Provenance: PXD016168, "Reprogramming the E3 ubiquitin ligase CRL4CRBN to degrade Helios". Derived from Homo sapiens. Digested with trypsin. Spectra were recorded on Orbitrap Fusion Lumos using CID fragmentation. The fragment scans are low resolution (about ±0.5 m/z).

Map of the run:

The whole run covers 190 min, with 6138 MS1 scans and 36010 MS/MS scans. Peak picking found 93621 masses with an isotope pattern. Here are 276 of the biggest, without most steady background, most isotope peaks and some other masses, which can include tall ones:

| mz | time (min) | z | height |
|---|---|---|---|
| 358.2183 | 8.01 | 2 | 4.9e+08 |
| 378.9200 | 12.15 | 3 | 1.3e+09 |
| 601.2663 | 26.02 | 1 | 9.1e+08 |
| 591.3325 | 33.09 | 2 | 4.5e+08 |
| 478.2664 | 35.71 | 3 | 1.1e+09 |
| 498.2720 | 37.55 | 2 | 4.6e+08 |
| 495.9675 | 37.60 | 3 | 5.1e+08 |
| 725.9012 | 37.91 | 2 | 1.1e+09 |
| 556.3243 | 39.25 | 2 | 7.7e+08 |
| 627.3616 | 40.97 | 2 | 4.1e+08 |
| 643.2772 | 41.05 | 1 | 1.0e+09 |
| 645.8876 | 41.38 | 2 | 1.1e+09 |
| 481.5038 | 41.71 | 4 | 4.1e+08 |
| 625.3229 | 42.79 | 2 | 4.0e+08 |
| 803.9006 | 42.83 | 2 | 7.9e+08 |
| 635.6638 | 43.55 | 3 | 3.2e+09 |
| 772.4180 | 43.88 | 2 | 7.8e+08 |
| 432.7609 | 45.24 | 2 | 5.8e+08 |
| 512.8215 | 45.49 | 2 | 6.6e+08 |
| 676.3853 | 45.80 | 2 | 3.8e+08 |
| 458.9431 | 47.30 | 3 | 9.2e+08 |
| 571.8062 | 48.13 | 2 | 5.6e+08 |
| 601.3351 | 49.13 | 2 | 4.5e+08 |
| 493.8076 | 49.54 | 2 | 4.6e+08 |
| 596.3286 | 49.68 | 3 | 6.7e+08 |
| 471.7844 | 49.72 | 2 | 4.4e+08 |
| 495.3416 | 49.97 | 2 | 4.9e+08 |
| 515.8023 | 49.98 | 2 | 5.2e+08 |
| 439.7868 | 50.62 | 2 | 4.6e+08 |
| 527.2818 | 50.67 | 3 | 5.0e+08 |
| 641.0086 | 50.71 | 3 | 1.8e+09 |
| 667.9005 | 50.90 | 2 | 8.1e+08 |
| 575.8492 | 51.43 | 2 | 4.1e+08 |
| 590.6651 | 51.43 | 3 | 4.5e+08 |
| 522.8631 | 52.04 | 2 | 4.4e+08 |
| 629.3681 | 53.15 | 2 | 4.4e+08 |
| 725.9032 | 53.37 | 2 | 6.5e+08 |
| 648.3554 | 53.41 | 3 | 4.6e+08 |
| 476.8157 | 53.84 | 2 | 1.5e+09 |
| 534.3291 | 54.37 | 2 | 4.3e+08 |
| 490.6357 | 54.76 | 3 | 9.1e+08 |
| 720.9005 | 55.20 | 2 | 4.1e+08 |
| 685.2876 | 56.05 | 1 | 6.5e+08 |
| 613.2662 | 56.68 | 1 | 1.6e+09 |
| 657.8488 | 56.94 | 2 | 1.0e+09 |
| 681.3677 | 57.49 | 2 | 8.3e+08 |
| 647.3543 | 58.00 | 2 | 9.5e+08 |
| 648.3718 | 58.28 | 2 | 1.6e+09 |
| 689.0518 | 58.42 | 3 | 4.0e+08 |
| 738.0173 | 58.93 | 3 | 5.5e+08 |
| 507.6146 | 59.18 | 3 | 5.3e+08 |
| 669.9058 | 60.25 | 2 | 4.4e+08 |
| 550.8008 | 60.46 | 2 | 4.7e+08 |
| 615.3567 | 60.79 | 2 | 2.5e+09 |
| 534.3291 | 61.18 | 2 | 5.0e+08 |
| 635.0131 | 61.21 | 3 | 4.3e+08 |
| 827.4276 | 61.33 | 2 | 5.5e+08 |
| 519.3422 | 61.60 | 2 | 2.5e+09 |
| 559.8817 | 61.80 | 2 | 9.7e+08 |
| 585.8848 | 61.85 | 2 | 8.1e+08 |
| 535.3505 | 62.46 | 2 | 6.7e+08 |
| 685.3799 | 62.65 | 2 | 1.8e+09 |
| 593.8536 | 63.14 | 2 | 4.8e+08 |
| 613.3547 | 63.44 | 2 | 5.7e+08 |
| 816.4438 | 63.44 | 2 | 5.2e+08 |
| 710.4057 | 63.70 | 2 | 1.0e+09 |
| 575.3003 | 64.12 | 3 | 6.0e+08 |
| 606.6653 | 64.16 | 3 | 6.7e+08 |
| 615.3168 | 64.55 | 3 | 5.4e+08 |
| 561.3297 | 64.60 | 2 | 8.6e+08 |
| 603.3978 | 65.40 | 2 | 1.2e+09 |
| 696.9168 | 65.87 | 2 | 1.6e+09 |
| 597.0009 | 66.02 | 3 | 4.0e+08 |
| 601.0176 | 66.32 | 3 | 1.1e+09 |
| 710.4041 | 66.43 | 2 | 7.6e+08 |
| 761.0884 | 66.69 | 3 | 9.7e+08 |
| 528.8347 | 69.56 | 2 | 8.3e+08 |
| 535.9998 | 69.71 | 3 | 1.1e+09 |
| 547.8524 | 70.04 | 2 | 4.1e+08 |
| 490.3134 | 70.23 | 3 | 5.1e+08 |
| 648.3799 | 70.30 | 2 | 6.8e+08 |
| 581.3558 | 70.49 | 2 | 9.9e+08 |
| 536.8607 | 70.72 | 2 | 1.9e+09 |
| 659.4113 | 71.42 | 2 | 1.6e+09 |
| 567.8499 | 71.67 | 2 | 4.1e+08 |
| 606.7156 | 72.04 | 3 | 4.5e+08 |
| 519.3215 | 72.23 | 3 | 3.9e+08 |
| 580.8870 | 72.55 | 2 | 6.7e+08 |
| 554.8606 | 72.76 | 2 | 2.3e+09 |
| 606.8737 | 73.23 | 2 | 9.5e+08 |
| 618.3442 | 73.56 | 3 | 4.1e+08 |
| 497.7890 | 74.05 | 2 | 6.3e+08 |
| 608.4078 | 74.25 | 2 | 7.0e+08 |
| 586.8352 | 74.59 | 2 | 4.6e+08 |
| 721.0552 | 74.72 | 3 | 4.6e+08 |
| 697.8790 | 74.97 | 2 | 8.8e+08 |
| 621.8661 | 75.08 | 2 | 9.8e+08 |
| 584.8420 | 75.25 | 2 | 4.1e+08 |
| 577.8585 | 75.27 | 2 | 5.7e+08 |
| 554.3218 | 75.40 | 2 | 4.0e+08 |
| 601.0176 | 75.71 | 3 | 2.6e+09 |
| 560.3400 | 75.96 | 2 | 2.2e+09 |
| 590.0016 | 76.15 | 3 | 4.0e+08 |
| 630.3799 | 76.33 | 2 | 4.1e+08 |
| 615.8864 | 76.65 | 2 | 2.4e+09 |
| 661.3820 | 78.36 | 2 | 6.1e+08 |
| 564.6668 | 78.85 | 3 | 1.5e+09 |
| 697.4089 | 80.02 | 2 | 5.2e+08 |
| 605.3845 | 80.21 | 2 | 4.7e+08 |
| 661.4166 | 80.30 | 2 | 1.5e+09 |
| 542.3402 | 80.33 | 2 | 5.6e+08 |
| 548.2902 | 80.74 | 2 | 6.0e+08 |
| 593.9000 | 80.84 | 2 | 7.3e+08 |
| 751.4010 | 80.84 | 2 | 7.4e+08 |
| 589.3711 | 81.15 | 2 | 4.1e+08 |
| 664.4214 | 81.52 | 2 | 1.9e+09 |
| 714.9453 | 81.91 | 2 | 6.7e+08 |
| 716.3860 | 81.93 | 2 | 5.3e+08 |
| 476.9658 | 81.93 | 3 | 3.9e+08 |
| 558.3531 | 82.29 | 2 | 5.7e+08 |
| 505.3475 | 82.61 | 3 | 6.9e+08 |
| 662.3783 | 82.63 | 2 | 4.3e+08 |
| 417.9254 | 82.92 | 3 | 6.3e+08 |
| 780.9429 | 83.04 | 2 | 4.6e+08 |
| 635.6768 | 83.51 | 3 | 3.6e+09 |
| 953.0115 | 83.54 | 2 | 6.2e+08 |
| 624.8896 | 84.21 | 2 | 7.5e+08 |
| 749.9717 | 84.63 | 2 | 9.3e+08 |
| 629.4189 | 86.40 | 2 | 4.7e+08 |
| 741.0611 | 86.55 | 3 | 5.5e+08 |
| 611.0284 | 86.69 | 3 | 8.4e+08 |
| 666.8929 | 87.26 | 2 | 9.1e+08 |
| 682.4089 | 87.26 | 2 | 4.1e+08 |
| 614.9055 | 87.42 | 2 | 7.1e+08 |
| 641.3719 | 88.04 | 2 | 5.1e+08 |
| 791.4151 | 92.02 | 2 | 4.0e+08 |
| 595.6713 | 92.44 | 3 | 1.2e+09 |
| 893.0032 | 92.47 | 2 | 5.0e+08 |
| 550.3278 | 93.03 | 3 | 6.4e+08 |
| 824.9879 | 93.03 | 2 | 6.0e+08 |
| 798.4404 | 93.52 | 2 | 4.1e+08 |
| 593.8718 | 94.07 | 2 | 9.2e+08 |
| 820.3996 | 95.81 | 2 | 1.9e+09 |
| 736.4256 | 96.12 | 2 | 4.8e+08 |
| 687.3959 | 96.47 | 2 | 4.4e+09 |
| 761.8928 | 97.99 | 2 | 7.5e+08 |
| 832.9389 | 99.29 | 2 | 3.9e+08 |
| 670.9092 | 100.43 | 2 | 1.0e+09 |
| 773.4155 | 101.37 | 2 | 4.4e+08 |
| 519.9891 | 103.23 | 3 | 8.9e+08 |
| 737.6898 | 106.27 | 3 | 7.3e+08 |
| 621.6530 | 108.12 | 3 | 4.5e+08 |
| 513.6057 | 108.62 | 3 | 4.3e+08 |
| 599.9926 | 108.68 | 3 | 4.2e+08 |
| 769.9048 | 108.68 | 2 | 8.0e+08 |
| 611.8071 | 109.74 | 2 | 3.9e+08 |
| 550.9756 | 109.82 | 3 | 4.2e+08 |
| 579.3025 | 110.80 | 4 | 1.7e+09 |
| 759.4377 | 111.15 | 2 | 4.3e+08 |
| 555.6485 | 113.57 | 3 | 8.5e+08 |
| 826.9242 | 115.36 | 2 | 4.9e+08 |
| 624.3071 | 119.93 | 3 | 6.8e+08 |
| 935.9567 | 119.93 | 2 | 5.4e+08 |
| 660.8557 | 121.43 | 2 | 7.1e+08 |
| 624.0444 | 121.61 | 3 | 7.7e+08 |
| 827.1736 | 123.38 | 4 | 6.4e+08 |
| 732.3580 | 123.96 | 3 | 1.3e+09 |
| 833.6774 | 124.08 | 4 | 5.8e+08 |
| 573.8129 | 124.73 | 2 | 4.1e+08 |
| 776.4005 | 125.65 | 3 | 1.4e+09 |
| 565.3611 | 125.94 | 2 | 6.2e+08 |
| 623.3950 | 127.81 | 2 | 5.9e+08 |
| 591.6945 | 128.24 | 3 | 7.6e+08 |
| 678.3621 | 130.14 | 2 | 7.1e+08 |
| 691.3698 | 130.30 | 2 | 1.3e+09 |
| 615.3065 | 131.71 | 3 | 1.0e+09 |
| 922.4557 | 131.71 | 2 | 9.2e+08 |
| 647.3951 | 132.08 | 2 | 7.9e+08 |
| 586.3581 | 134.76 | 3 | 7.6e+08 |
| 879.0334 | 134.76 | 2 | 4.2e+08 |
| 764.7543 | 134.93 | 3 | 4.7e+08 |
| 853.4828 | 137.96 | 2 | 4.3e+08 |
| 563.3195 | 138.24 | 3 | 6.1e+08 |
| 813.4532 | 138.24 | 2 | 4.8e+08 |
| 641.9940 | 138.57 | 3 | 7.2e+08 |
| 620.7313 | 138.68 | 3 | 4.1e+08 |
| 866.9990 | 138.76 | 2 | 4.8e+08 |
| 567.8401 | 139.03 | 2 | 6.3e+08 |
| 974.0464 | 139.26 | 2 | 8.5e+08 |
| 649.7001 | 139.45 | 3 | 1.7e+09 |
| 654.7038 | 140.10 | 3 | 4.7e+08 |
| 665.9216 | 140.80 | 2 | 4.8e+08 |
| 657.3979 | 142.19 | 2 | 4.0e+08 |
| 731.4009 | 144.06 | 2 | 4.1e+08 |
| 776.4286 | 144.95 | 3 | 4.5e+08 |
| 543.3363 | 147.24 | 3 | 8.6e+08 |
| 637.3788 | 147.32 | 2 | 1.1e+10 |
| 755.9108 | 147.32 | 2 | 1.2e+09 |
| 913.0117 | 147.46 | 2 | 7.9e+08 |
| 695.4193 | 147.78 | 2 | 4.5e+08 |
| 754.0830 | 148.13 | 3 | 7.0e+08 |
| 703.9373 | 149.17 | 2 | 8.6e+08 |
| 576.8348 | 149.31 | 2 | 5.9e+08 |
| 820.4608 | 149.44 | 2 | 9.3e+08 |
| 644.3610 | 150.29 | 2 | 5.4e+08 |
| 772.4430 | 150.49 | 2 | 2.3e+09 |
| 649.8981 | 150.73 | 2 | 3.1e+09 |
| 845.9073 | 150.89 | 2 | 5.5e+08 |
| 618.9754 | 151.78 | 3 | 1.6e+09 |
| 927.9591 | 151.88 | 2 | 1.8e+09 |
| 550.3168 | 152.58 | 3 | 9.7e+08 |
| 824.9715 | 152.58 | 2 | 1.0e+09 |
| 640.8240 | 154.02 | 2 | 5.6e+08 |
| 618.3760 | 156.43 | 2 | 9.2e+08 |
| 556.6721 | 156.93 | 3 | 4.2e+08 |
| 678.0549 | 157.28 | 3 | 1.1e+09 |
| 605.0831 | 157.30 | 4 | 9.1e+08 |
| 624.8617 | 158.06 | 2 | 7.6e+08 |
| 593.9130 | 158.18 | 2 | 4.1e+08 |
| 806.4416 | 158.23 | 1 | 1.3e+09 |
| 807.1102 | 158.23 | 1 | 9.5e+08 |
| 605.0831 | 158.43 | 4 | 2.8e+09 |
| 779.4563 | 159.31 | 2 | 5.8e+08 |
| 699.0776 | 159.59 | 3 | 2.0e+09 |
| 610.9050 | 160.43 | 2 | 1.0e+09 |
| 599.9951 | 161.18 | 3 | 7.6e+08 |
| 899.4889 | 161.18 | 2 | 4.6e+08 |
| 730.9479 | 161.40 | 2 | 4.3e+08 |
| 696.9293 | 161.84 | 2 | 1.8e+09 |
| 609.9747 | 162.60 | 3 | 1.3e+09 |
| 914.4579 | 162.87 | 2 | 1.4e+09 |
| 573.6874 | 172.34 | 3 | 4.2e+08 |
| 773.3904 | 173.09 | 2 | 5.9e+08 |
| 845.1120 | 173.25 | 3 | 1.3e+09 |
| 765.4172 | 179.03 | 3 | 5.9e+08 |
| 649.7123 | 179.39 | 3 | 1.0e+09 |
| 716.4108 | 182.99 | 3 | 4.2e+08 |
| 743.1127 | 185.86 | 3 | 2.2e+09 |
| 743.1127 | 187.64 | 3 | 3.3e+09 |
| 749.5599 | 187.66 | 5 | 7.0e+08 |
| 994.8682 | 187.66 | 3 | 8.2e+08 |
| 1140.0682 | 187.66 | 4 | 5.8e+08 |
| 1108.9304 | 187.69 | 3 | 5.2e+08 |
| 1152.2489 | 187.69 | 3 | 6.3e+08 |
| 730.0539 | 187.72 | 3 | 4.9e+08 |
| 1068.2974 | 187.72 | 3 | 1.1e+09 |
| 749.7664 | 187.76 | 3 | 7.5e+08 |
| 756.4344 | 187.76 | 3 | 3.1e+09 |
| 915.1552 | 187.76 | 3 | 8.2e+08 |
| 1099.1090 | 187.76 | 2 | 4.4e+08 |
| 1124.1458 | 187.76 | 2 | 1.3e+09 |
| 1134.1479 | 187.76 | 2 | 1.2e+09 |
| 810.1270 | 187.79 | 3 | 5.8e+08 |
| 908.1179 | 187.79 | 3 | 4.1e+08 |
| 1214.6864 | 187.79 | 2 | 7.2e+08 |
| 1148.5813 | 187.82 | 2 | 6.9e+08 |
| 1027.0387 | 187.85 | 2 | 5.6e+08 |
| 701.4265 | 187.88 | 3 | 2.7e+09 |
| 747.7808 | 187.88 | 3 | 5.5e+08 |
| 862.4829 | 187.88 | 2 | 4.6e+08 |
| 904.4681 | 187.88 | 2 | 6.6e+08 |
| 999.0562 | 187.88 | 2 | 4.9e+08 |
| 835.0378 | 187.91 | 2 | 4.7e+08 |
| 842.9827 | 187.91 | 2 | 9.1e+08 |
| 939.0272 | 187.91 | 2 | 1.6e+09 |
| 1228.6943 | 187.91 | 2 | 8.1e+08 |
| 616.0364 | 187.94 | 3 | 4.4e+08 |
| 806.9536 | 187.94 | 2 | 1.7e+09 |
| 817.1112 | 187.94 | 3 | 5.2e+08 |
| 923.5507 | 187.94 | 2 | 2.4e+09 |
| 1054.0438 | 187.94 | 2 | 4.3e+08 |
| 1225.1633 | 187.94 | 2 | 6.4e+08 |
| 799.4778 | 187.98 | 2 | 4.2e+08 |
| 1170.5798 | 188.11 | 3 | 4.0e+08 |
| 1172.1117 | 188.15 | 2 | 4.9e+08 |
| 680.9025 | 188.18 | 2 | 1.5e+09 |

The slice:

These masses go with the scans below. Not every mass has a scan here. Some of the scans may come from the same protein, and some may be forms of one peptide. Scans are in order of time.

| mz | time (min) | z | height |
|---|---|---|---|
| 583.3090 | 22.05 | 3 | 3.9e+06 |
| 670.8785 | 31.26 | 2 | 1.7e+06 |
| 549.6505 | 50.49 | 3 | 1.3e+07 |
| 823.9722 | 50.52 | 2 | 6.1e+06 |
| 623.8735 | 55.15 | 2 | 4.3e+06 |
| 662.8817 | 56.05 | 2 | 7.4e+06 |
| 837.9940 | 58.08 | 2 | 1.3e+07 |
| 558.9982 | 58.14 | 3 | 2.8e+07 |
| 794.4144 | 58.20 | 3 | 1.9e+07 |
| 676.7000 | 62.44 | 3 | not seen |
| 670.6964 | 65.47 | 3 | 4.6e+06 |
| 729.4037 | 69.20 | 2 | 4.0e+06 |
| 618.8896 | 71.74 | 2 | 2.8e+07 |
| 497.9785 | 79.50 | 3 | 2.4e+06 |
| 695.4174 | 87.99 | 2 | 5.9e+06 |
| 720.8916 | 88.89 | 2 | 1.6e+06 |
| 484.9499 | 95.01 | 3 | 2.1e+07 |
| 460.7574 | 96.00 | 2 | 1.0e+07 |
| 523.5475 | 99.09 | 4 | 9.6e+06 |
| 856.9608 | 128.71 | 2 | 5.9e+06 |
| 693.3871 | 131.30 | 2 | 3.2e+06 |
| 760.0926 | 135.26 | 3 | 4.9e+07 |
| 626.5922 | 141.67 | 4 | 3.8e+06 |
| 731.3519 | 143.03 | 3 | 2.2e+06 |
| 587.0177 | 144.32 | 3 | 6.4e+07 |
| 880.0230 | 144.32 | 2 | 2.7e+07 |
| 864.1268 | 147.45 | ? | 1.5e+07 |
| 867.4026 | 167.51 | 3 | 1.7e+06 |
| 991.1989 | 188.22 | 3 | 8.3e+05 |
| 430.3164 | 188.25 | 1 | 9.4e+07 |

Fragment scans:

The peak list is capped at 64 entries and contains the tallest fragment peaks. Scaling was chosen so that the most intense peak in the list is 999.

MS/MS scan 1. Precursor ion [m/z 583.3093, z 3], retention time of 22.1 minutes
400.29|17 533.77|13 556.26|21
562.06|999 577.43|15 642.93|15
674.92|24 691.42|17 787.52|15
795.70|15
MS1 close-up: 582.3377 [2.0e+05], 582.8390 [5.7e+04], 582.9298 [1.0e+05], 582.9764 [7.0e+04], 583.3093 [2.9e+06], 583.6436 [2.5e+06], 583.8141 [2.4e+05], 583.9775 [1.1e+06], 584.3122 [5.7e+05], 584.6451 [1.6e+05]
Peak labels: 691.42 -> y6; 674.92 -> b9(2+)
First choice: (+229.16)-DRPAM(+15.99)QLYQPGAR
Confidence in the match: 0.90
Source protein: Regulator of nonsense transcripts 3B (UPF3B, Q9BZI7)

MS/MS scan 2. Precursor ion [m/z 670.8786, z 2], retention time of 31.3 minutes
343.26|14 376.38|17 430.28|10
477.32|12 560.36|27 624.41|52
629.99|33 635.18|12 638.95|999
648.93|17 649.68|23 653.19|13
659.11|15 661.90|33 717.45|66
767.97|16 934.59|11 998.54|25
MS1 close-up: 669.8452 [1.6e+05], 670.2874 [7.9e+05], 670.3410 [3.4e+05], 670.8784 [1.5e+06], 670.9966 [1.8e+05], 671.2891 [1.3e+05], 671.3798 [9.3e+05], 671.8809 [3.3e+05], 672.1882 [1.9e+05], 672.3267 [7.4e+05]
Peak labels: 376.38 -> y1; 477.32 -> y2; 624.41 -> y3; 998.54 -> y7; 343.26 -> b1; 430.28 -> b2; 717.45 -> b5; 661.90 -> precursor-18(2+)
First choice: (+229.16)-LSTADM(+15.99)TK(+229.16)
Confidence in the match: 0.90
Source protein: Cytosol aminopeptidase (LAP3, P28838)

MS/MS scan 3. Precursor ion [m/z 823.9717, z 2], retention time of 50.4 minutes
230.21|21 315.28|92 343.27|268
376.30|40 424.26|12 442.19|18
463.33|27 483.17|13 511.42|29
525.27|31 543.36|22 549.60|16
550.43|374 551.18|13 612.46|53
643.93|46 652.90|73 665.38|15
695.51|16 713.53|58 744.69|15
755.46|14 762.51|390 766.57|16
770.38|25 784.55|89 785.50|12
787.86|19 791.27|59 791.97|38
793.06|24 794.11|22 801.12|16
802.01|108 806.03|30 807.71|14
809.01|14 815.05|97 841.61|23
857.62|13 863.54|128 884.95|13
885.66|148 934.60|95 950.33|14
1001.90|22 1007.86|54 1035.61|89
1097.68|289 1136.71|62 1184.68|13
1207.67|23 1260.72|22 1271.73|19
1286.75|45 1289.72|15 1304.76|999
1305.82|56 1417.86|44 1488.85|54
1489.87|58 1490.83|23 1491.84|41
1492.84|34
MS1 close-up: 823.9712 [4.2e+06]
Peak labels: 376.30 -> y1; 463.33 -> y2; 550.43 -> y3; 762.51 -> y5; 863.54 -> y6; 934.60 -> y7; 1035.61 -> y8; 1136.71 -> y9; 1207.67 -> y10; 1304.76 -> y11; 652.90 -> y11(2+); 343.27 -> b1; 511.42 -> b3; 612.46 -> b4; 713.53 -> b5; 784.55 -> b6; 885.66 -> b7; 1097.68 -> b9; 1184.68 -> b10; 1271.73 -> b11; 1286.75 -> y11-18; 643.93 -> y11-18(2+); 695.51 -> b5-18; 766.57 -> b6-18; 315.28 -> a1; 815.05 -> precursor-18(2+); 785.50 -> b6 13C; 1305.82 -> y11 13C
First choice: (+229.16)-LPATTATPDSSK(+229.16)
Confidence in the match: 0.99
Source protein: SH3 domain-containing kinase-binding protein 1 (SH3KBP1, Q96B97)

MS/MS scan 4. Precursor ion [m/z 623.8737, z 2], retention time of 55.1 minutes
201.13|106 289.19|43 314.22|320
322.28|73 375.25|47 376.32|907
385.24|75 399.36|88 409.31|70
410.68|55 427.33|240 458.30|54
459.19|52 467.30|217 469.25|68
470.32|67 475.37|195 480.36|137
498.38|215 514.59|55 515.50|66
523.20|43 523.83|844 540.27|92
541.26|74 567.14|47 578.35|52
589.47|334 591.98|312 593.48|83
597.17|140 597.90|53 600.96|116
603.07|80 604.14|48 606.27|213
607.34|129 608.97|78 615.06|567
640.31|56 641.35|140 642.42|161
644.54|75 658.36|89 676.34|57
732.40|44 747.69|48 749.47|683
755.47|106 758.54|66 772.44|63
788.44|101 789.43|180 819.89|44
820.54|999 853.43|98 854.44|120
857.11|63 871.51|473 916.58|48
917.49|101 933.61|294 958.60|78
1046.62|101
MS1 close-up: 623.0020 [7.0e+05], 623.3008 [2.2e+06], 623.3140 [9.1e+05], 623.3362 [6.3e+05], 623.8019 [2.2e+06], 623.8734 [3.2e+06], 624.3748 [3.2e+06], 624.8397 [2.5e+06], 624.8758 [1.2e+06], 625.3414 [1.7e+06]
Peak labels: 376.32 -> y1; 475.37 -> y2; 589.47 -> y3; 749.47 -> y4; 375.25 -> y4(2+); 820.54 -> y5; 933.61 -> y6; 467.30 -> y6(2+); 1046.62 -> y7; 523.83 -> y7(2+); 201.13 -> b2; 314.22 -> b3; 427.33 -> b4; 498.38 -> b5; 658.36 -> b6; 772.44 -> b7; 871.51 -> b8; 732.40 -> y4-17; 916.58 -> y6-17; 409.31 -> b4-18; 480.36 -> b5-18; 640.31 -> b6-18; 755.47 -> b7-17; 853.43 -> b8-18; 854.44 -> b8-17; 399.36 -> a4; 615.06 -> precursor-18(2+)
First choice: TVLIAC(+57.02)NVK(+229.16)
Confidence in the match: 0.99
Source protein: DNA replication licensing factor MCM3 (MCM3, P25205)

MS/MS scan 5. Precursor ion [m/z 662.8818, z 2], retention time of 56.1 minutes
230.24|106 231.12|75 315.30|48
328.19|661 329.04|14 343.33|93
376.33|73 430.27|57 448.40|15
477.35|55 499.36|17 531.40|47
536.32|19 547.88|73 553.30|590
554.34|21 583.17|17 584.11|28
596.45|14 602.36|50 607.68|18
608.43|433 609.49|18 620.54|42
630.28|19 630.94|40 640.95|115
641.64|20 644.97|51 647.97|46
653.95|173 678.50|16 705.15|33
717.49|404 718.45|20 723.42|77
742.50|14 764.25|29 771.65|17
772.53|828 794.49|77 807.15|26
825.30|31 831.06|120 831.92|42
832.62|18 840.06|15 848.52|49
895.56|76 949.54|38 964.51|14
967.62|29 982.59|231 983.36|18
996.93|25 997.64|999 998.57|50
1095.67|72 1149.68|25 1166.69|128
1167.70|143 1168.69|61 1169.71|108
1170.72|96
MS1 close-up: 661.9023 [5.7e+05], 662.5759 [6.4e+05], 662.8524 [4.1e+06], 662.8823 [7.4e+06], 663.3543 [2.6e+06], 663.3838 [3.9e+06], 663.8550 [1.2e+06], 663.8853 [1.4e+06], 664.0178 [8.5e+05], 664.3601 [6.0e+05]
Against scan 2, this peptide measures about 15.99 Da lighter. Shared peaks include scan 2's b1, b2, b5, y1 and y2. Moved by the same mass: scan 2's y3 to 608.43, y7 to 982.59.
Peak labels: 376.33 -> y1; 477.35 -> y2; 608.43 -> y3; 723.42 -> y4; 794.49 -> y5; 895.56 -> y6; 982.59 -> y7; 343.33 -> b1; 430.27 -> b2; 531.40 -> b3; 602.36 -> b4; 717.49 -> b5; 848.52 -> b6; 949.54 -> b7; 315.30 -> a1; 653.95 -> precursor-18(2+); 609.49 -> y3 13C; 718.45 -> b5 13C
First choice: (+229.16)-LSTADMTK(+229.16)
Confidence in the match: 0.99
Source protein: Cytosol aminopeptidase (LAP3, P28838)

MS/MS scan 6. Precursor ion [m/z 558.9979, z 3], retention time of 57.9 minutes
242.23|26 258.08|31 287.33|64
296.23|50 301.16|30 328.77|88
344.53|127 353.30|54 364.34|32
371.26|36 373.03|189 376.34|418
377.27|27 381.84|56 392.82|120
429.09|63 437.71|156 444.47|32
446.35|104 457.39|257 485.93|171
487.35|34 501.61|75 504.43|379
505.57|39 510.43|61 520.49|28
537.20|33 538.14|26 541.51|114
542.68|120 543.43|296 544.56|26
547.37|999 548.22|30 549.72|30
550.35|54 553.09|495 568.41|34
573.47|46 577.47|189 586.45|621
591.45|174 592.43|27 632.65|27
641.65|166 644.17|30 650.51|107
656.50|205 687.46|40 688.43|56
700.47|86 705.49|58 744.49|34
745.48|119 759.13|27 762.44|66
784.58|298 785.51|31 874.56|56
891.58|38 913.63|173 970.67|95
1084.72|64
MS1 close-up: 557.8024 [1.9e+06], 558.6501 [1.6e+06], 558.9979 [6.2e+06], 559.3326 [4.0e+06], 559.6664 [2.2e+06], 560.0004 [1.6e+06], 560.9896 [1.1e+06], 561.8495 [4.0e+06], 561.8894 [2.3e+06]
Peak labels: 376.34 -> y1; 504.43 -> y2; 591.45 -> y3; 296.23 -> y3(2+); 705.49 -> y4; 353.30 -> y4(2+); 762.44 -> y5; 381.84 -> y5(2+); 891.58 -> y6; 446.35 -> y6(2+); 510.43 -> y7(2+); 444.47 -> b2; 543.43 -> b3; 656.50 -> b4; 328.77 -> b4(2+); 784.58 -> b5; 392.82 -> b5(2+); 913.63 -> b6; 457.39 -> b6(2+); 970.67 -> b7; 485.93 -> b7(2+); 1084.72 -> b8; 542.68 -> b8(2+); 586.45 -> b9(2+); 650.51 -> b10(2+); 487.35 -> y2-17; 573.47 -> y3-18; 687.46 -> y4-18; 688.43 -> y4-17; 744.49 -> y5-18; 745.48 -> y5-17; 373.03 -> y5-18(2+); 577.47 -> b9-18(2+); 641.65 -> b10-18(2+); 553.09 -> precursor-18(3+); 377.27 -> y1 13C; 505.57 -> y2 13C; 544.56 -> b3 13C; 592.43 -> y3 13C; 785.51 -> b5 13C
First choice: (+229.16)-TIVLQEGNSQK(+229.16)
Confidence in the match: 0.99
Source protein: Kinetochore protein Nuf2 (NUF2, Q9BZD4)

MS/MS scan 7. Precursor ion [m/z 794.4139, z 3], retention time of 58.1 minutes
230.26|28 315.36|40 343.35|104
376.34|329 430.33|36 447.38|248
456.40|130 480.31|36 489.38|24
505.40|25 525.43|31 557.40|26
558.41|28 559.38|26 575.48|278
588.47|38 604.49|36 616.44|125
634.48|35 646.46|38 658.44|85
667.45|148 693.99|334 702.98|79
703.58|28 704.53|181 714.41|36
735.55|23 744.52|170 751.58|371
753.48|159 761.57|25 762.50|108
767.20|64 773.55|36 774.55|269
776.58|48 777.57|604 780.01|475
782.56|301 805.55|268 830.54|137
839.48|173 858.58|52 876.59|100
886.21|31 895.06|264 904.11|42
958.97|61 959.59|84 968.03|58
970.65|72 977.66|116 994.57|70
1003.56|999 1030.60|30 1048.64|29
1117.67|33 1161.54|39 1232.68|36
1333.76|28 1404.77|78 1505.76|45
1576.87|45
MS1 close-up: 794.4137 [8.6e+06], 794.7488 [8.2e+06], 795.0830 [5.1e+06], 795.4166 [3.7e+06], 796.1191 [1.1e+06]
Peak labels: 376.34 -> y1; 447.38 -> y2; 575.48 -> y3; 704.53 -> y4; 805.55 -> y5; 876.59 -> y6; 977.66 -> y7; 1048.64 -> y8; 646.46 -> b4; 774.55 -> b5; 970.65 -> b7; 1117.67 -> b8; 1232.68 -> b9; 1333.76 -> b10; 667.45 -> b10(2+); 1404.77 -> b11; 702.98 -> b11(2+); 1505.76 -> b12; 753.48 -> b12(2+); 1576.87 -> b13; 839.48 -> b14(2+); 904.11 -> b15(2+); 1003.56 -> b17(2+); 557.40 -> y3-18; 558.41 -> y3-17; 858.58 -> y6-18; 1030.60 -> y8-18; 658.44 -> b10-18(2+); 693.99 -> b11-18(2+); 744.52 -> b12-18(2+); 780.01 -> b13-18(2+); 830.54 -> b14-18(2+); 895.06 -> b15-18(2+); 994.57 -> b17-18(2+)
First choice: (+229.16)-SLSEQPVM(+15.99)DTATATEQAK(+229.16)
Confidence in the match: 0.99
Source protein: Negative elongation factor E (NELFE, P18615)

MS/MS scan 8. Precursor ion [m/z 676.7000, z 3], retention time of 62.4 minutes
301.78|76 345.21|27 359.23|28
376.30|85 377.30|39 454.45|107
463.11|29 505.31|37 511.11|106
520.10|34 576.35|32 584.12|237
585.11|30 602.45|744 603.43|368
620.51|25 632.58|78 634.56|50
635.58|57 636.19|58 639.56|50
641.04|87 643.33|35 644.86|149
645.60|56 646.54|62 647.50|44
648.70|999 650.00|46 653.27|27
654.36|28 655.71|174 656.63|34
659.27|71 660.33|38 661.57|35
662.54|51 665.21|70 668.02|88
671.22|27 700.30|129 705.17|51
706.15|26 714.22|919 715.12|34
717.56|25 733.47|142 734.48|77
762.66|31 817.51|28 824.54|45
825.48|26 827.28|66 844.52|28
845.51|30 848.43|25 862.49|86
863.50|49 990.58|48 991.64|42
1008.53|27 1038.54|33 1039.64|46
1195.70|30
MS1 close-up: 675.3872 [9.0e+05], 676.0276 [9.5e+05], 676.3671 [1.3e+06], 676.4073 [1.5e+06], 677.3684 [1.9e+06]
Peak labels: 376.30 -> y1; 505.31 -> y2; 602.45 -> y3; 733.47 -> y4; 862.49 -> y5; 990.58 -> y6; 345.21 -> b1; 824.54 -> b5; 1038.54 -> b7; 584.12 -> b8(2+); 648.70 -> b9(2+); 714.22 -> b10(2+); 762.66 -> b11(2+); 844.52 -> y5-18; 845.51 -> y5-17; 511.11 -> b7-18(2+); 454.45 -> b6-18(2+) or a2; 603.43 -> y3 13C; 734.48 -> y4 13C; 825.48 -> b5 13C; 863.50 -> y5 13C
First choice: (+229.16)-DHQTITIQEMPEK(+229.16)
Confidence in the match: 0.99
Source protein: DNA replication licensing factor MCM3 (MCM3, P25205)

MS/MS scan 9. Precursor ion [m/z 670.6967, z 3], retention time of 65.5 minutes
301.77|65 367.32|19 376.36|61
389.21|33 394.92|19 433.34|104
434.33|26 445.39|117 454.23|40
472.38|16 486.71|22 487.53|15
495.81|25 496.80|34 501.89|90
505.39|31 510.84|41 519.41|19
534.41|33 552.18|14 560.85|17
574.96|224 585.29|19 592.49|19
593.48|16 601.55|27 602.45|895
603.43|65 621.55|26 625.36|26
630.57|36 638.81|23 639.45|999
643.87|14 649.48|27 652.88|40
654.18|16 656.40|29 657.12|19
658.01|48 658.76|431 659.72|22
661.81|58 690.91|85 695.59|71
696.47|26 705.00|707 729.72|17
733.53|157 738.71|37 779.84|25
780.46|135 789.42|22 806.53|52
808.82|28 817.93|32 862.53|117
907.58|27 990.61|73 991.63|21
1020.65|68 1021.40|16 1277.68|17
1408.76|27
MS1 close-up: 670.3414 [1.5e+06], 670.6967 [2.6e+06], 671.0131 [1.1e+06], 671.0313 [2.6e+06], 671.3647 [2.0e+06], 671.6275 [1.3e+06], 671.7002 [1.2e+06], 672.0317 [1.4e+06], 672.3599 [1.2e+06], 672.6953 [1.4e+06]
Against scan 8, the neutral mass is about 18.01 Da lighter. The peaks in common include scan 8's y1, y2, y3, y4, y5 and y6. Shifted by that mass, divided by the ion's charge: that scan's b5 to 806.53, b7 to 1020.65, b8(2+) to 574.96, b9(2+) to 639.45, b10(2+) to 705.00.
Peak labels: 376.36 -> y1; 505.39 -> y2; 602.45 -> y3; 301.77 -> y3(2+); 733.53 -> y4; 862.53 -> y5; 990.61 -> y6; 495.81 -> y6(2+); 806.53 -> b5; 907.58 -> b6; 454.23 -> b6(2+); 1020.65 -> b7; 510.84 -> b7(2+); 574.96 -> b8(2+); 1277.68 -> b9; 639.45 -> b9(2+); 1408.76 -> b10; 705.00 -> b10(2+); 817.93 -> b12(2+); 789.42 -> b5-17; 445.39 -> b6-18(2+); 501.89 -> b7-18(2+); 603.43 -> y3 13C; 991.63 -> y6 13C
First choice: (+229.16)-D(-18.01)HQTITIQEMPEK(+229.16)
Confidence in the match: 0.65
Other possibilities: (+229.16)-DHQT(-18.01)ITIQEMPEK(+229.16), 0.20
These differ only in where the modification sits.
Source protein: DNA replication licensing factor MCM3 (MCM3, P25205)

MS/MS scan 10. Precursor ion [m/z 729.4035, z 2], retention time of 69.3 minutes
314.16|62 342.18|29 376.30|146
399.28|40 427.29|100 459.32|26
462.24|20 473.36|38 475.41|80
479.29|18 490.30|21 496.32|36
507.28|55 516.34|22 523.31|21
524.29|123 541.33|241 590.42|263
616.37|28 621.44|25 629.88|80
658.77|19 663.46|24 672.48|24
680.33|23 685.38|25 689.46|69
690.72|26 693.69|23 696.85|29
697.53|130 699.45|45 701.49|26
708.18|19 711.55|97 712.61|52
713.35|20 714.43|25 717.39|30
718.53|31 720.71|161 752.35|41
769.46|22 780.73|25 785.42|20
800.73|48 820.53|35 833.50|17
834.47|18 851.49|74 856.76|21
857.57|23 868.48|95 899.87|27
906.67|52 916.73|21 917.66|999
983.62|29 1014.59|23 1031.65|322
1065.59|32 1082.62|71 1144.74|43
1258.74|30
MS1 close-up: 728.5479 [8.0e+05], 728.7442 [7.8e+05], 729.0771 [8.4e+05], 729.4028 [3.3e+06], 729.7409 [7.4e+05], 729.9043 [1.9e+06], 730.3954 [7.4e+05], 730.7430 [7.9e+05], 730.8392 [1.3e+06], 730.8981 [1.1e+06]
Peak labels: 376.30 -> y1; 475.41 -> y2; 590.42 -> y3; 689.46 -> y4; 820.53 -> y5; 917.66 -> y6; 459.32 -> y6(2+); 1031.65 -> y7; 516.34 -> y7(2+); 1144.74 -> y8; 1258.74 -> y9; 629.88 -> y9(2+); 314.16 -> b3; 427.29 -> b4; 541.33 -> b5; 769.46 -> b7; 868.48 -> b8; 983.62 -> b9; 1082.62 -> b10; 672.48 -> y4-17; 1014.59 -> y7-17; 523.31 -> b5-18; 524.29 -> b5-17; 752.35 -> b7-17; 851.49 -> b8-17; 1065.59 -> b10-17; 399.28 -> a4; 720.71 -> precursor-18(2+)
First choice: AQNLNPMVDVK(+229.16)
Confidence in the match: 0.99
Source protein: SUMO-activating enzyme subunit 1 (SAE1, Q9UBE0)

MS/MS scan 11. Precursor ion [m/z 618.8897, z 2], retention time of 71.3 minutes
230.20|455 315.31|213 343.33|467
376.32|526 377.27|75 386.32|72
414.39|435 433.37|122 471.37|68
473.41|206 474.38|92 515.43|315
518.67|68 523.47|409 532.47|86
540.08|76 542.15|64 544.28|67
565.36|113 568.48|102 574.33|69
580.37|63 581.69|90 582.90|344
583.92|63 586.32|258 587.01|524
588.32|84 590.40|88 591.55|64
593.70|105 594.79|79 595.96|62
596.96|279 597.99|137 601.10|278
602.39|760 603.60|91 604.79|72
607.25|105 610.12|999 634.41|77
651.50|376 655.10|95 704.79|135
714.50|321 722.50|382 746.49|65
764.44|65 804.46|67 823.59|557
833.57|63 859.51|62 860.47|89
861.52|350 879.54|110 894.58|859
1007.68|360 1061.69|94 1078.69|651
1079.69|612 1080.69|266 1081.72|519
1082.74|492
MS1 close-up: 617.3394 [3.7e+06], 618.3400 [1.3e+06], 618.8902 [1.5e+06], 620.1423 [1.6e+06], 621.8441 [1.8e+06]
Peak labels: 376.32 -> y1; 523.47 -> y2; 651.50 -> y3; 722.50 -> y4; 823.59 -> y5; 894.58 -> y6; 343.33 -> b1; 414.39 -> b2; 515.43 -> b3; 586.32 -> b4; 714.50 -> b5; 861.52 -> b6; 634.41 -> y3-17; 568.48 -> b4-18; 315.31 -> a1; 386.32 -> a2; 833.57 -> a6; 610.12 -> precursor-18(2+); 377.27 -> y1 13C
First choice: (+229.16)-LATAQFK(+229.16)
Confidence in the match: 0.99
Source protein: Kinetochore protein Nuf2 (NUF2, Q9BZD4)

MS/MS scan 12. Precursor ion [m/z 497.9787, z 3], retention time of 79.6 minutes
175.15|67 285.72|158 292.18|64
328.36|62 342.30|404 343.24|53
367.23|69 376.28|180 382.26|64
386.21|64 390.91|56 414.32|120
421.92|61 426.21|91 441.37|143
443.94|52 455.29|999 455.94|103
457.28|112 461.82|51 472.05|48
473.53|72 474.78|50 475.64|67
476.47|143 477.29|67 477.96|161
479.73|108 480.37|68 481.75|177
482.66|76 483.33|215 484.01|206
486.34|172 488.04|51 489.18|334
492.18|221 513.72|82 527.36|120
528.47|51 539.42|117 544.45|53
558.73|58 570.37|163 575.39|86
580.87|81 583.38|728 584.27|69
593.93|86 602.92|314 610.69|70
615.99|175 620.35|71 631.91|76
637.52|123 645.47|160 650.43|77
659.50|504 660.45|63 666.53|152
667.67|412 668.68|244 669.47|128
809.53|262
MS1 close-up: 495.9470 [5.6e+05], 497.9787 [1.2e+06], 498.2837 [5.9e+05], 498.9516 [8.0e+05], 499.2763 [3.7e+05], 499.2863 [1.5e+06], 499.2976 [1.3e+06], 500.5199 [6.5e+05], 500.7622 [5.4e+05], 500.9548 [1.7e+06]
Peak labels: 175.15 -> y1; 486.34 -> y4; 583.38 -> y5; 292.18 -> y5(2+); 809.53 -> y7; 483.33 -> y8(2+); 575.39 -> y10(2+); 414.32 -> b2; 527.36 -> b3; 342.30 -> b4(2+); 390.91 -> b5(2+); 455.29 -> b6(2+); 602.92 -> b9(2+); 659.50 -> b10(2+); 666.53 -> b4-17; 593.93 -> b9-18(2+); 492.18 -> precursor-18(3+); 528.47 -> b3 13C; 584.27 -> y5 13C
First choice: (+229.16)-LALRPEPPTLR
Confidence in the match: 0.99
Source protein: Ubiquitin carboxyl-terminal hydrolase 21 (USP21, Q9UK80)

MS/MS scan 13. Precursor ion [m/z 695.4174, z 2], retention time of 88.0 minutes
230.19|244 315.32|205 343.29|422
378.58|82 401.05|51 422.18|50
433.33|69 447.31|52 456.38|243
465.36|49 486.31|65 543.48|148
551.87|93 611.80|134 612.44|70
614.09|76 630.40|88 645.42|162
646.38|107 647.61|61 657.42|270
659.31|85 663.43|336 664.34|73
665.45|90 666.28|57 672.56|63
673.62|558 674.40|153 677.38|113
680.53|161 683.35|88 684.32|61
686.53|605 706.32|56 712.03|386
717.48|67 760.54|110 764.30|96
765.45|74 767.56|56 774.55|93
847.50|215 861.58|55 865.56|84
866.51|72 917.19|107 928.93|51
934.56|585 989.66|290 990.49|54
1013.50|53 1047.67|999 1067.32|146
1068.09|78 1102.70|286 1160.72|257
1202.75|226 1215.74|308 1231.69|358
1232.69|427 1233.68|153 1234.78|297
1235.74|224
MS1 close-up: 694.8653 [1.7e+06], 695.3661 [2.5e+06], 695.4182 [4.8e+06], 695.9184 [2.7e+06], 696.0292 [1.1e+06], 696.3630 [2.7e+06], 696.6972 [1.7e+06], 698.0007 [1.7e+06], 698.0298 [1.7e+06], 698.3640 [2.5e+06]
Peak labels: 673.62 -> y6; 760.54 -> y7; 847.50 -> y8; 934.56 -> y9; 1047.67 -> y10; 343.29 -> b1; 456.38 -> b2; 543.48 -> b3; 630.40 -> b4; 717.48 -> b5; 774.55 -> b6; 861.58 -> b7; 989.66 -> b8; 1102.70 -> b9; 1215.74 -> b10; 612.44 -> b4-18; 315.32 -> a1; 686.53 -> precursor-18(2+); 990.49 -> b8 13C
First choice: (+229.16)-ILSSSGSQLIR
Confidence in the match: 0.99
Source protein: Nuclear pore complex protein Nup133 (NUP133, Q8WUM0)

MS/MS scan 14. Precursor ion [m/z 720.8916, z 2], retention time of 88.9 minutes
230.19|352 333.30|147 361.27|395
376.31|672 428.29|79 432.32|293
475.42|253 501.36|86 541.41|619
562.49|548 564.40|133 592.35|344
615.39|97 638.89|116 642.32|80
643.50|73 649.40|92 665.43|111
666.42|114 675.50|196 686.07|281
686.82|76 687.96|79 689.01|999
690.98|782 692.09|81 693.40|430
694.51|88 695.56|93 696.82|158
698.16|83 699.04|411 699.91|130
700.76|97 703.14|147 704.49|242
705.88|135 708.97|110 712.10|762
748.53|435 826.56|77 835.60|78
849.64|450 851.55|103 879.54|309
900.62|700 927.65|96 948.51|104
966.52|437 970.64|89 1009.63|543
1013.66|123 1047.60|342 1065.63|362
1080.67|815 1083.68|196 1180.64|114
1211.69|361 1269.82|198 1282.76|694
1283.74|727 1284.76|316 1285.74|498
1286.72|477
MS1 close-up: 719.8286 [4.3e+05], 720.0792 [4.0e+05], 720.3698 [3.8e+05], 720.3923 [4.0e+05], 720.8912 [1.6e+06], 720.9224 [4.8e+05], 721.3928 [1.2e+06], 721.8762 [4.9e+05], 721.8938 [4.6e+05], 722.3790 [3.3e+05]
Peak labels: 376.31 -> y1; 475.42 -> y2; 562.49 -> y3; 748.53 -> y4; 849.64 -> y5; 1009.63 -> y6; 1080.67 -> y7; 361.27 -> b1; 432.32 -> b2; 592.35 -> b3; 693.40 -> b4; 879.54 -> b5; 966.52 -> b6; 1065.63 -> b7; 948.51 -> b6-18; 1047.60 -> b7-18; 333.30 -> a1; 564.40 -> a3; 665.43 -> a4; 712.10 -> precursor-18(2+); 694.51 -> b4 13C
First choice: (+229.16)-MAC(+57.02)TWSVK(+229.16)
Confidence in the match: 0.99
Source protein: tRNA (cytosine(72)-C(5))-methyltransferase NSUN6 (NSUN6, Q8TEA1)

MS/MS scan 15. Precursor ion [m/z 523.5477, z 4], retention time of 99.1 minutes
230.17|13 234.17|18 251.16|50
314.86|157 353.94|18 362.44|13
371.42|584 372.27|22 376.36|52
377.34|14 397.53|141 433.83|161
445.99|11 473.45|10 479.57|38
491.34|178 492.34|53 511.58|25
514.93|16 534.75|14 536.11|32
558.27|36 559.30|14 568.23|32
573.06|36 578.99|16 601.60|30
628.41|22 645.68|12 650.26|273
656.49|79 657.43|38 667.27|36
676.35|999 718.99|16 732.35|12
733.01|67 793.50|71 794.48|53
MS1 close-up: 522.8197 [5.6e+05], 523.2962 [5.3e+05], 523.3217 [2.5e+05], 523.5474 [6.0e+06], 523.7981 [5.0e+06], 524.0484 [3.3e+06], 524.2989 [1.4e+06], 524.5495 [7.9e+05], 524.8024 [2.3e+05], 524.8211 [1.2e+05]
Peak labels: 376.36 -> y1; 491.34 -> y2; 628.41 -> y3; 314.86 -> y3(2+); 371.42 -> y4(2+); 536.11 -> y7(2+); 601.60 -> y8(2+); 650.26 -> y9(2+); 433.83 -> y9(3+); 656.49 -> b4; 793.50 -> b5; 397.53 -> b5(2+); 676.35 -> b10(2+); 377.34 -> y1 13C; 492.34 -> y2 13C; 657.43 -> b4 13C
First choice: (+229.16)-IALEHPMLTDIHDK(+229.16)
Confidence in the match: 0.99
Source protein: Muskelin (MKLN1, Q9UL63)

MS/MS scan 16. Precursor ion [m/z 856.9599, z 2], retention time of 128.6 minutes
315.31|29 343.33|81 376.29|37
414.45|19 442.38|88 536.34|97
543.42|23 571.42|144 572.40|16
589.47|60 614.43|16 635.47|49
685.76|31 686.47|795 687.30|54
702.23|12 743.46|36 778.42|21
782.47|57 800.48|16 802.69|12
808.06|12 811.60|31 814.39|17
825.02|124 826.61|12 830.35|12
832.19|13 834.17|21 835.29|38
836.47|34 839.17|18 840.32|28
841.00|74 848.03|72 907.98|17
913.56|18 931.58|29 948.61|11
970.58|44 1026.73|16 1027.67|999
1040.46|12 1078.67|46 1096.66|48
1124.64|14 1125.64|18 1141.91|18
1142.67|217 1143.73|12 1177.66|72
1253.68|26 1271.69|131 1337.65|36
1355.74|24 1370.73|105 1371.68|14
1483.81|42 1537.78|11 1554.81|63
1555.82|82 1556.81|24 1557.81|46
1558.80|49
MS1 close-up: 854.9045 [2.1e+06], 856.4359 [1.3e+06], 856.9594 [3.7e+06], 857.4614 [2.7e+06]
Peak labels: 376.29 -> y1; 536.34 -> y2; 635.47 -> y3; 970.58 -> y6; 1027.67 -> y7; 1142.67 -> y8; 1271.69 -> y9; 1370.73 -> y10; 343.33 -> b1; 442.38 -> b2; 571.42 -> b3; 686.47 -> b4; 743.46 -> b5; 800.48 -> b6; 931.58 -> b7; 1078.67 -> b8; 1177.66 -> b9; 1337.65 -> b10; 1253.68 -> y9-18; 315.31 -> a1; 543.42 -> a3; 848.03 -> precursor-18(2+); 572.40 -> b3 13C; 687.30 -> b4 13C; 1143.73 -> y8 13C; 1371.68 -> y10 13C
First choice: (+229.16)-LVEN(+0.98)GGMFVC(+57.02)K(+229.16)
Confidence in the match: 0.99
Source protein: Transcription elongation factor SPT5 (SUPT5H, O00267)

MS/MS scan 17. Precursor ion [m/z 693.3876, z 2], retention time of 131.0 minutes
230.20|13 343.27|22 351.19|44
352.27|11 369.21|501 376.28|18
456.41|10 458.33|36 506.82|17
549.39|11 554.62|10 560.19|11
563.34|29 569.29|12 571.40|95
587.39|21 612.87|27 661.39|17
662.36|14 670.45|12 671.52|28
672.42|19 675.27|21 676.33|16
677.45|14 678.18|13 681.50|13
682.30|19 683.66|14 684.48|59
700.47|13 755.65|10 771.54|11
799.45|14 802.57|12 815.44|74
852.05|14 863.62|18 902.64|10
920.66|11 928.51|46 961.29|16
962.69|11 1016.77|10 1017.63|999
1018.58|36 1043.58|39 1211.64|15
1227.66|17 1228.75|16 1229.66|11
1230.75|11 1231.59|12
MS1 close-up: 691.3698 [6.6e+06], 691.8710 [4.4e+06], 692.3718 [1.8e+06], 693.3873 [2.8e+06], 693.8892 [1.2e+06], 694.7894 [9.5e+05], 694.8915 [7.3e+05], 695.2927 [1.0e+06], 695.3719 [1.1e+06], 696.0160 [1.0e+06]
Peak labels: 369.21 -> y3; 815.44 -> y7; 1043.58 -> y9; 343.27 -> b1; 571.40 -> b3; 684.48 -> b4; 1017.63 -> b7; 351.19 -> y3-18; 1018.58 -> b7 13C
First choice: (+229.16)-IIDLSMDPPR
Confidence in the match: 0.99
Source protein: Negative elongation factor E (NELFE, P18615)

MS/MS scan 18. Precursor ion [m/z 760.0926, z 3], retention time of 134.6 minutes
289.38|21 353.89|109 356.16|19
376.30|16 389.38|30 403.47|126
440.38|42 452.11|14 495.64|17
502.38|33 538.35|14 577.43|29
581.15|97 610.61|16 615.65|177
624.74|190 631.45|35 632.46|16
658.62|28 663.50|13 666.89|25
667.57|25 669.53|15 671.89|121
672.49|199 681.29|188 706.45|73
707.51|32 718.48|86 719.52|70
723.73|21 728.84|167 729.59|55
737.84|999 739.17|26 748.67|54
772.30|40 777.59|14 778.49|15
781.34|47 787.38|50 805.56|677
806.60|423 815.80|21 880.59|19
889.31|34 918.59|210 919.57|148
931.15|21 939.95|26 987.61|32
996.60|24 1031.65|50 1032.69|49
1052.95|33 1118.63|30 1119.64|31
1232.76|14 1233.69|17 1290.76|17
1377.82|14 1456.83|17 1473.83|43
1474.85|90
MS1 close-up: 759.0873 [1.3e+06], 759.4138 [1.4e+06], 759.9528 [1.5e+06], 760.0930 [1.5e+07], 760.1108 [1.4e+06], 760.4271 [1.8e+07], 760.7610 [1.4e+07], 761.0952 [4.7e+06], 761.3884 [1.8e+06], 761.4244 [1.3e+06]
Peak labels: 502.38 -> y4; 631.45 -> y5; 718.48 -> y6; 918.59 -> y8; 1031.65 -> y9; 1118.63 -> y10; 1232.76 -> y11; 440.38 -> b2; 577.43 -> b3; 289.38 -> b3(2+); 706.45 -> b4; 353.89 -> b4(2+); 581.15 -> b9(2+); 624.74 -> b10(2+); 681.29 -> b11(2+); 889.31 -> b15(2+); 615.65 -> b10-18(2+); 671.89 -> b11-18(2+); 403.47 -> b5(2+) or y7(2+); 737.84 -> y14(2+) or b12(2+); 805.56 -> b5 or y7; 632.46 -> y5 13C; 707.51 -> b4 13C; 919.57 -> y8 13C
First choice: (+229.16)-PLHEVPSGNSLLSSETILR
Confidence in the match: 0.99
Source protein: SH3 domain-containing kinase-binding protein 1 (SH3KBP1, Q96B97)

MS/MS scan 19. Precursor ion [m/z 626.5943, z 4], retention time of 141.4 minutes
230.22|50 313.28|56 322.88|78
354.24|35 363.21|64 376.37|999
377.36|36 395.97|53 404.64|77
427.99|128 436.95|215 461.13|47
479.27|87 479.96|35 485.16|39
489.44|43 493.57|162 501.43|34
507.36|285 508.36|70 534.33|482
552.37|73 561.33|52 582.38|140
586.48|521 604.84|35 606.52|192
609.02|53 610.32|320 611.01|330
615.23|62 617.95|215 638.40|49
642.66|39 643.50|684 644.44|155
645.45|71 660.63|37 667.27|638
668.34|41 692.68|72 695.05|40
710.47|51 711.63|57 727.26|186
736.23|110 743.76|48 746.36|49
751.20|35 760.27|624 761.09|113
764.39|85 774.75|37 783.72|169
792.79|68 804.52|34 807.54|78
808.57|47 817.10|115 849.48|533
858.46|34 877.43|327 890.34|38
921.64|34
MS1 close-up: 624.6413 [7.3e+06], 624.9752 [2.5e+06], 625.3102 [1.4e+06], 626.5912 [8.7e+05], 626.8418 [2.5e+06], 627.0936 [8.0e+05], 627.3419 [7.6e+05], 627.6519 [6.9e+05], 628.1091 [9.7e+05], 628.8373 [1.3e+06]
Peak labels: 376.37 -> y1; 507.36 -> y2; 711.63 -> y10(2+); 760.27 -> y11(2+); 501.43 -> b3; 638.40 -> b4; 436.95 -> b6(2+); 493.57 -> b7(2+); 736.23 -> b12(2+); 727.26 -> b12-18(2+); 783.72 -> b13-18(2+); 377.36 -> y1 13C; 508.36 -> y2 13C
First choice: (+229.16)-LASHSM(+15.99)LPSDVSILYHMK(+229.16)
Confidence in the match: 0.95
Source protein: Glutamate-rich protein 1 (ERICH1, Q86X53)

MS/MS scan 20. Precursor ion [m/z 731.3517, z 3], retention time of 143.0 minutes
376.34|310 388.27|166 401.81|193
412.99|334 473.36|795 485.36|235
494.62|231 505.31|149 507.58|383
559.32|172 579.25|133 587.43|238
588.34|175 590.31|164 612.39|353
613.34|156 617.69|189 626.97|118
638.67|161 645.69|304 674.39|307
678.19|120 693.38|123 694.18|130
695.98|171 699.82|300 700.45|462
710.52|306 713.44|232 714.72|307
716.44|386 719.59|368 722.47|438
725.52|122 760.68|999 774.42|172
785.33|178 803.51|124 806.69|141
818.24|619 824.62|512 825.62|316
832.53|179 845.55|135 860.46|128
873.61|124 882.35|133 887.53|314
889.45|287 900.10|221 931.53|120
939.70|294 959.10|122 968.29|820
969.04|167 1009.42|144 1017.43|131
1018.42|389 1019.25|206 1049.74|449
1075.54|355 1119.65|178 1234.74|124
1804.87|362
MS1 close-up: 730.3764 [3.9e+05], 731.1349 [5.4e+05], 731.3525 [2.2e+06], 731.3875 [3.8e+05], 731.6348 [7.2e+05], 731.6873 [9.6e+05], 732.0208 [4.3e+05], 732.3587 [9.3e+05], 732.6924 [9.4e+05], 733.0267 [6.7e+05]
Peak labels: 388.27 -> y3; 401.81 -> y7(2+); 559.32 -> y9(2+); 505.31 -> b2; 832.53 -> b5; 889.45 -> b6; 1075.54 -> b7; 695.98 -> b9(2+); 845.55 -> b12(2+); 1804.87 -> b13; 1009.42 -> b15(2+); 485.36 -> y4-18; 785.33 -> y7-17; 590.31 -> a3; 931.53 -> y8 or b14(2+); 725.52 -> precursor-18(3+)
First choice: (+229.16)-DC(+57.02)IDVGWWEGELN(+0.98)GRR
Confidence in the match: 0.85
Source protein: SH3 domain-containing kinase-binding protein 1 (SH3KBP1, Q96B97)

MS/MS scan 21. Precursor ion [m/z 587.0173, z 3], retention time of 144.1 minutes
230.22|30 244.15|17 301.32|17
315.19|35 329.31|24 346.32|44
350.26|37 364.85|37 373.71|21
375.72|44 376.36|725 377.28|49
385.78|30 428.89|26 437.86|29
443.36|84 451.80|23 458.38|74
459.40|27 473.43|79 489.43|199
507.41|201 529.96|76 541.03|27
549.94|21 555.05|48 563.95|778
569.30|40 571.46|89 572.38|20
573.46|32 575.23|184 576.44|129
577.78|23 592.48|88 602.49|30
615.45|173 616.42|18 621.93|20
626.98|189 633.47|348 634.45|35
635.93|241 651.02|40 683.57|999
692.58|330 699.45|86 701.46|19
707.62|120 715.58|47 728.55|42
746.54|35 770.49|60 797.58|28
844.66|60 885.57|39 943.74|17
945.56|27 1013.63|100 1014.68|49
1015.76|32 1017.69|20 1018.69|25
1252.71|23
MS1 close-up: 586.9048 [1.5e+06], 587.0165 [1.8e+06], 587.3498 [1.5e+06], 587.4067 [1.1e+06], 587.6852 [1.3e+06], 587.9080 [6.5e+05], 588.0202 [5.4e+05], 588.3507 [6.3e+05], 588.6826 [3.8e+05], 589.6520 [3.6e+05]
Peak labels: 376.36 -> y1; 489.43 -> y2; 576.44 -> y3; 633.47 -> y4; 746.54 -> y5; 437.86 -> y6(2+); 458.38 -> b2; 571.46 -> b3; 699.45 -> b4; 770.49 -> b5; 885.57 -> b6; 443.36 -> b6(2+); 1013.63 -> b7; 507.41 -> b7(2+); 563.95 -> b8(2+); 592.48 -> b9(2+); 635.93 -> b10(2+); 692.58 -> b11(2+); 615.45 -> y4-18; 728.55 -> y5-18; 428.89 -> y6-18(2+); 1252.71 -> b10-18; 626.98 -> b10-18(2+); 683.57 -> b11-18(2+); 377.28 -> y1 13C; 459.40 -> b2 13C; 572.38 -> b3 13C; 634.45 -> y4 13C; 1014.68 -> b7 13C
First choice: (+229.16)-DLLQADQLGSLK(+229.16)
Confidence in the match: 0.99
Source protein: Nuclear pore complex protein Nup133 (NUP133, Q8WUM0)

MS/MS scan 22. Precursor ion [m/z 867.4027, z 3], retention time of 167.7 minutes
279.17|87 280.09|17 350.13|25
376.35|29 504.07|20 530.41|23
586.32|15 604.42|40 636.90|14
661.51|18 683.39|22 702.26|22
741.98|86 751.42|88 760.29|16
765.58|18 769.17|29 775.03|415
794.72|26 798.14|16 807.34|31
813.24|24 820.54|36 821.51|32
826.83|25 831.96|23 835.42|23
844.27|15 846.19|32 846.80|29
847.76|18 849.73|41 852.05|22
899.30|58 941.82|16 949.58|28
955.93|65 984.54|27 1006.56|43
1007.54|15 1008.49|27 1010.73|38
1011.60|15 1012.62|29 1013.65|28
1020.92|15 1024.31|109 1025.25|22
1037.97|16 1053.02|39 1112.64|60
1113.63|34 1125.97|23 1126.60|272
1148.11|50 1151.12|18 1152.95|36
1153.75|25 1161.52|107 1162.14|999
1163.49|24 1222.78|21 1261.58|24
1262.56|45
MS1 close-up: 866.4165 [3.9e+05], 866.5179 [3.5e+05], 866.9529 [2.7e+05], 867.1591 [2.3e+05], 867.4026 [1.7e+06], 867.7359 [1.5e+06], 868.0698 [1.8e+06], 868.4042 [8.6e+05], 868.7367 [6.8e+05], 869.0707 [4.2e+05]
Peak labels: 279.17 -> y2; 350.13 -> y3; 1261.58 -> y10; 604.42 -> b4; 820.54 -> b6; 949.58 -> b7; 1006.56 -> b8; 1024.31 -> b16(2+); 1125.97 -> b18(2+); 751.42 -> b18(3+); 1161.52 -> b19(2+); 775.03 -> b19(3+); 1007.54 -> b8 13C
First choice: (+229.16)-AFGVTDEGFSVC(+57.02)C(+57.02)HIHGFAPY
Confidence in the match: 0.99
Source protein: DNA polymerase delta catalytic subunit (POLD1, P28340)

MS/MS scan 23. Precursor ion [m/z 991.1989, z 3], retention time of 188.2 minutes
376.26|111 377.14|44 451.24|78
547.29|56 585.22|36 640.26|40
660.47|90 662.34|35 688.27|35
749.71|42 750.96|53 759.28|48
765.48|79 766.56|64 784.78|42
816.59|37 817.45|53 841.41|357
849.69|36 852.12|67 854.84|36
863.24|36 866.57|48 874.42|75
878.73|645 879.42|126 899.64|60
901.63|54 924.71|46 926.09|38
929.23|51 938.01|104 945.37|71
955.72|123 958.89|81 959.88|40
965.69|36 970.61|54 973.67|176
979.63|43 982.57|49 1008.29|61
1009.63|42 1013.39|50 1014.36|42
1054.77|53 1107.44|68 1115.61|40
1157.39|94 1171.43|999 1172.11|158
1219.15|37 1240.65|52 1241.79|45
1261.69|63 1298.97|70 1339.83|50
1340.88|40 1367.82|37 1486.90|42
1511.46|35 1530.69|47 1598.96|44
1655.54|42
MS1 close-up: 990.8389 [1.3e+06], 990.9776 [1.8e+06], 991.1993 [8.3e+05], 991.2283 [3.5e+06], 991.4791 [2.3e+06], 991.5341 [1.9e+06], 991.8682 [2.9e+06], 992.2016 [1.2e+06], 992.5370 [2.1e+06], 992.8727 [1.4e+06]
Peak labels: 376.26 -> y1; 547.29 -> y3; 660.47 -> y4; 816.59 -> y6; 866.57 -> y13(2+); 955.72 -> b7; 1054.77 -> b8; 1240.65 -> b10; 1339.83 -> b11; 1171.43 -> y19-17(2+); 1241.79 -> b10 13C; 1340.88 -> b11 13C
First choice: (+229.16)-VGDIIEVVGEVEEGWWEGVLNGK(+229.16)
Confidence in the match: 0.99
Source protein: SH3 domain-containing kinase-binding protein 1 (SH3KBP1, Q96B97)

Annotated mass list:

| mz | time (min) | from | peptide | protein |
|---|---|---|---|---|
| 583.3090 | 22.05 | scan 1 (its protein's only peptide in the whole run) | (+229.16)-DRPAM(+15.99)QLYQPGAR | UPF3B (rests on one peptide) |
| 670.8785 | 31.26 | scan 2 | (+229.16)-LSTADM(+15.99)TK(+229.16) | LAP3 |
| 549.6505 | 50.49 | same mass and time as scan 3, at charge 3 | (+229.16)-LPATTATPDSSK(+229.16) | SH3KBP1 |
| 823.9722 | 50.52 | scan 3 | (+229.16)-LPATTATPDSSK(+229.16) | SH3KBP1 |
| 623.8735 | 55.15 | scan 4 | TVLIAC(+57.02)NVK(+229.16) | MCM3 |
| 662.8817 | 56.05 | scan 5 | (+229.16)-LSTADMTK(+229.16) | LAP3 |
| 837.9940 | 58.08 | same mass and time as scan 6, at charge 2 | (+229.16)-TIVLQEGNSQK(+229.16) | NUF2 |
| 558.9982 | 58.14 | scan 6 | (+229.16)-TIVLQEGNSQK(+229.16) | NUF2 |
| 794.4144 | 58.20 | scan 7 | (+229.16)-SLSEQPVM(+15.99)DTATATEQAK(+229.16) | NELFE |
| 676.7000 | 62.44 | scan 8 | (+229.16)-DHQTITIQEMPEK(+229.16) | MCM3 |
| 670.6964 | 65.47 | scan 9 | (+229.16)-D(-18.01)HQTITIQEMPEK(+229.16) (site uncertain) | MCM3 |
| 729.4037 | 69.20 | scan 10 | AQNLNPMVDVK(+229.16) | SAE1 |
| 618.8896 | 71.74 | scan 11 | (+229.16)-LATAQFK(+229.16) | NUF2 |
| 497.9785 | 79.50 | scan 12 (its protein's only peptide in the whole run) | (+229.16)-LALRPEPPTLR | USP21 (rests on one peptide) |
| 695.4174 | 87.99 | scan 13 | (+229.16)-ILSSSGSQLIR | NUP133 |
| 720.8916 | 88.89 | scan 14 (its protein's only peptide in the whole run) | (+229.16)-MAC(+57.02)TWSVK(+229.16) | NSUN6 (rests on one peptide) |
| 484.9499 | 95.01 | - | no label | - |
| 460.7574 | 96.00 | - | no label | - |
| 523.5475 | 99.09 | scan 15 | (+229.16)-IALEHPMLTDIHDK(+229.16) | MKLN1 |
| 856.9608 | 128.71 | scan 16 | (+229.16)-LVEN(+0.98)GGMFVC(+57.02)K(+229.16) | SUPT5H |
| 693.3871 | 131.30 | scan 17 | (+229.16)-IIDLSMDPPR | NELFE |
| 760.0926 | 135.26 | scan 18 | (+229.16)-PLHEVPSGNSLLSSETILR | SH3KBP1 |
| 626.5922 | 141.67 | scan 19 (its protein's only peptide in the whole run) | (+229.16)-LASHSM(+15.99)LPSDVSILYHMK(+229.16) | ERICH1 (rests on one peptide) |
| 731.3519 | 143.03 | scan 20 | (+229.16)-DC(+57.02)IDVGWWEGELN(+0.98)GRR | SH3KBP1 |
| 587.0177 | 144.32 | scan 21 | (+229.16)-DLLQADQLGSLK(+229.16) | NUP133 |
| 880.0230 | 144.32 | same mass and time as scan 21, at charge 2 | (+229.16)-DLLQADQLGSLK(+229.16) | NUP133 |
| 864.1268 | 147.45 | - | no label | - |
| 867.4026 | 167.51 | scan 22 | (+229.16)-AFGVTDEGFSVC(+57.02)C(+57.02)HIHGFAPY | POLD1 |
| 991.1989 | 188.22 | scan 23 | (+229.16)-VGDIIEVVGEVEEGWWEGVLNGK(+229.16) | SH3KBP1 |
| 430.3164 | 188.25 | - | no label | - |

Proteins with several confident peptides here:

- Scans 3, 18, 20 and 23: 4 peptides of SH3 domain-containing kinase-binding protein 1 (SH3KBP1, Q96B97). These scans cover residues 73-91, 121-143, 248-259 and 300-315 of its 665 residues.
- Scans 4, 8 and 9: 2 peptides of DNA replication licensing factor MCM3 (MCM3, P25205). These scans cover residues 195-207 and 258-266 of its 808 residues.
- Scans 6 and 11: 2 peptides of Kinetochore protein Nuf2 (NUF2, Q9BZD4). These scans cover residues 202-212 and 352-358 of its 464 residues.
- Scans 7 and 17: 2 peptides of Negative elongation factor E (NELFE, P18615). These scans cover residues 49-66 and 286-295 of its 380 residues.
- Scans 13 and 21: 2 peptides of Nuclear pore complex protein Nup133 (NUP133, Q8WUM0). These scans cover residues 221-231 and 1124-1135 of its 1156 residues.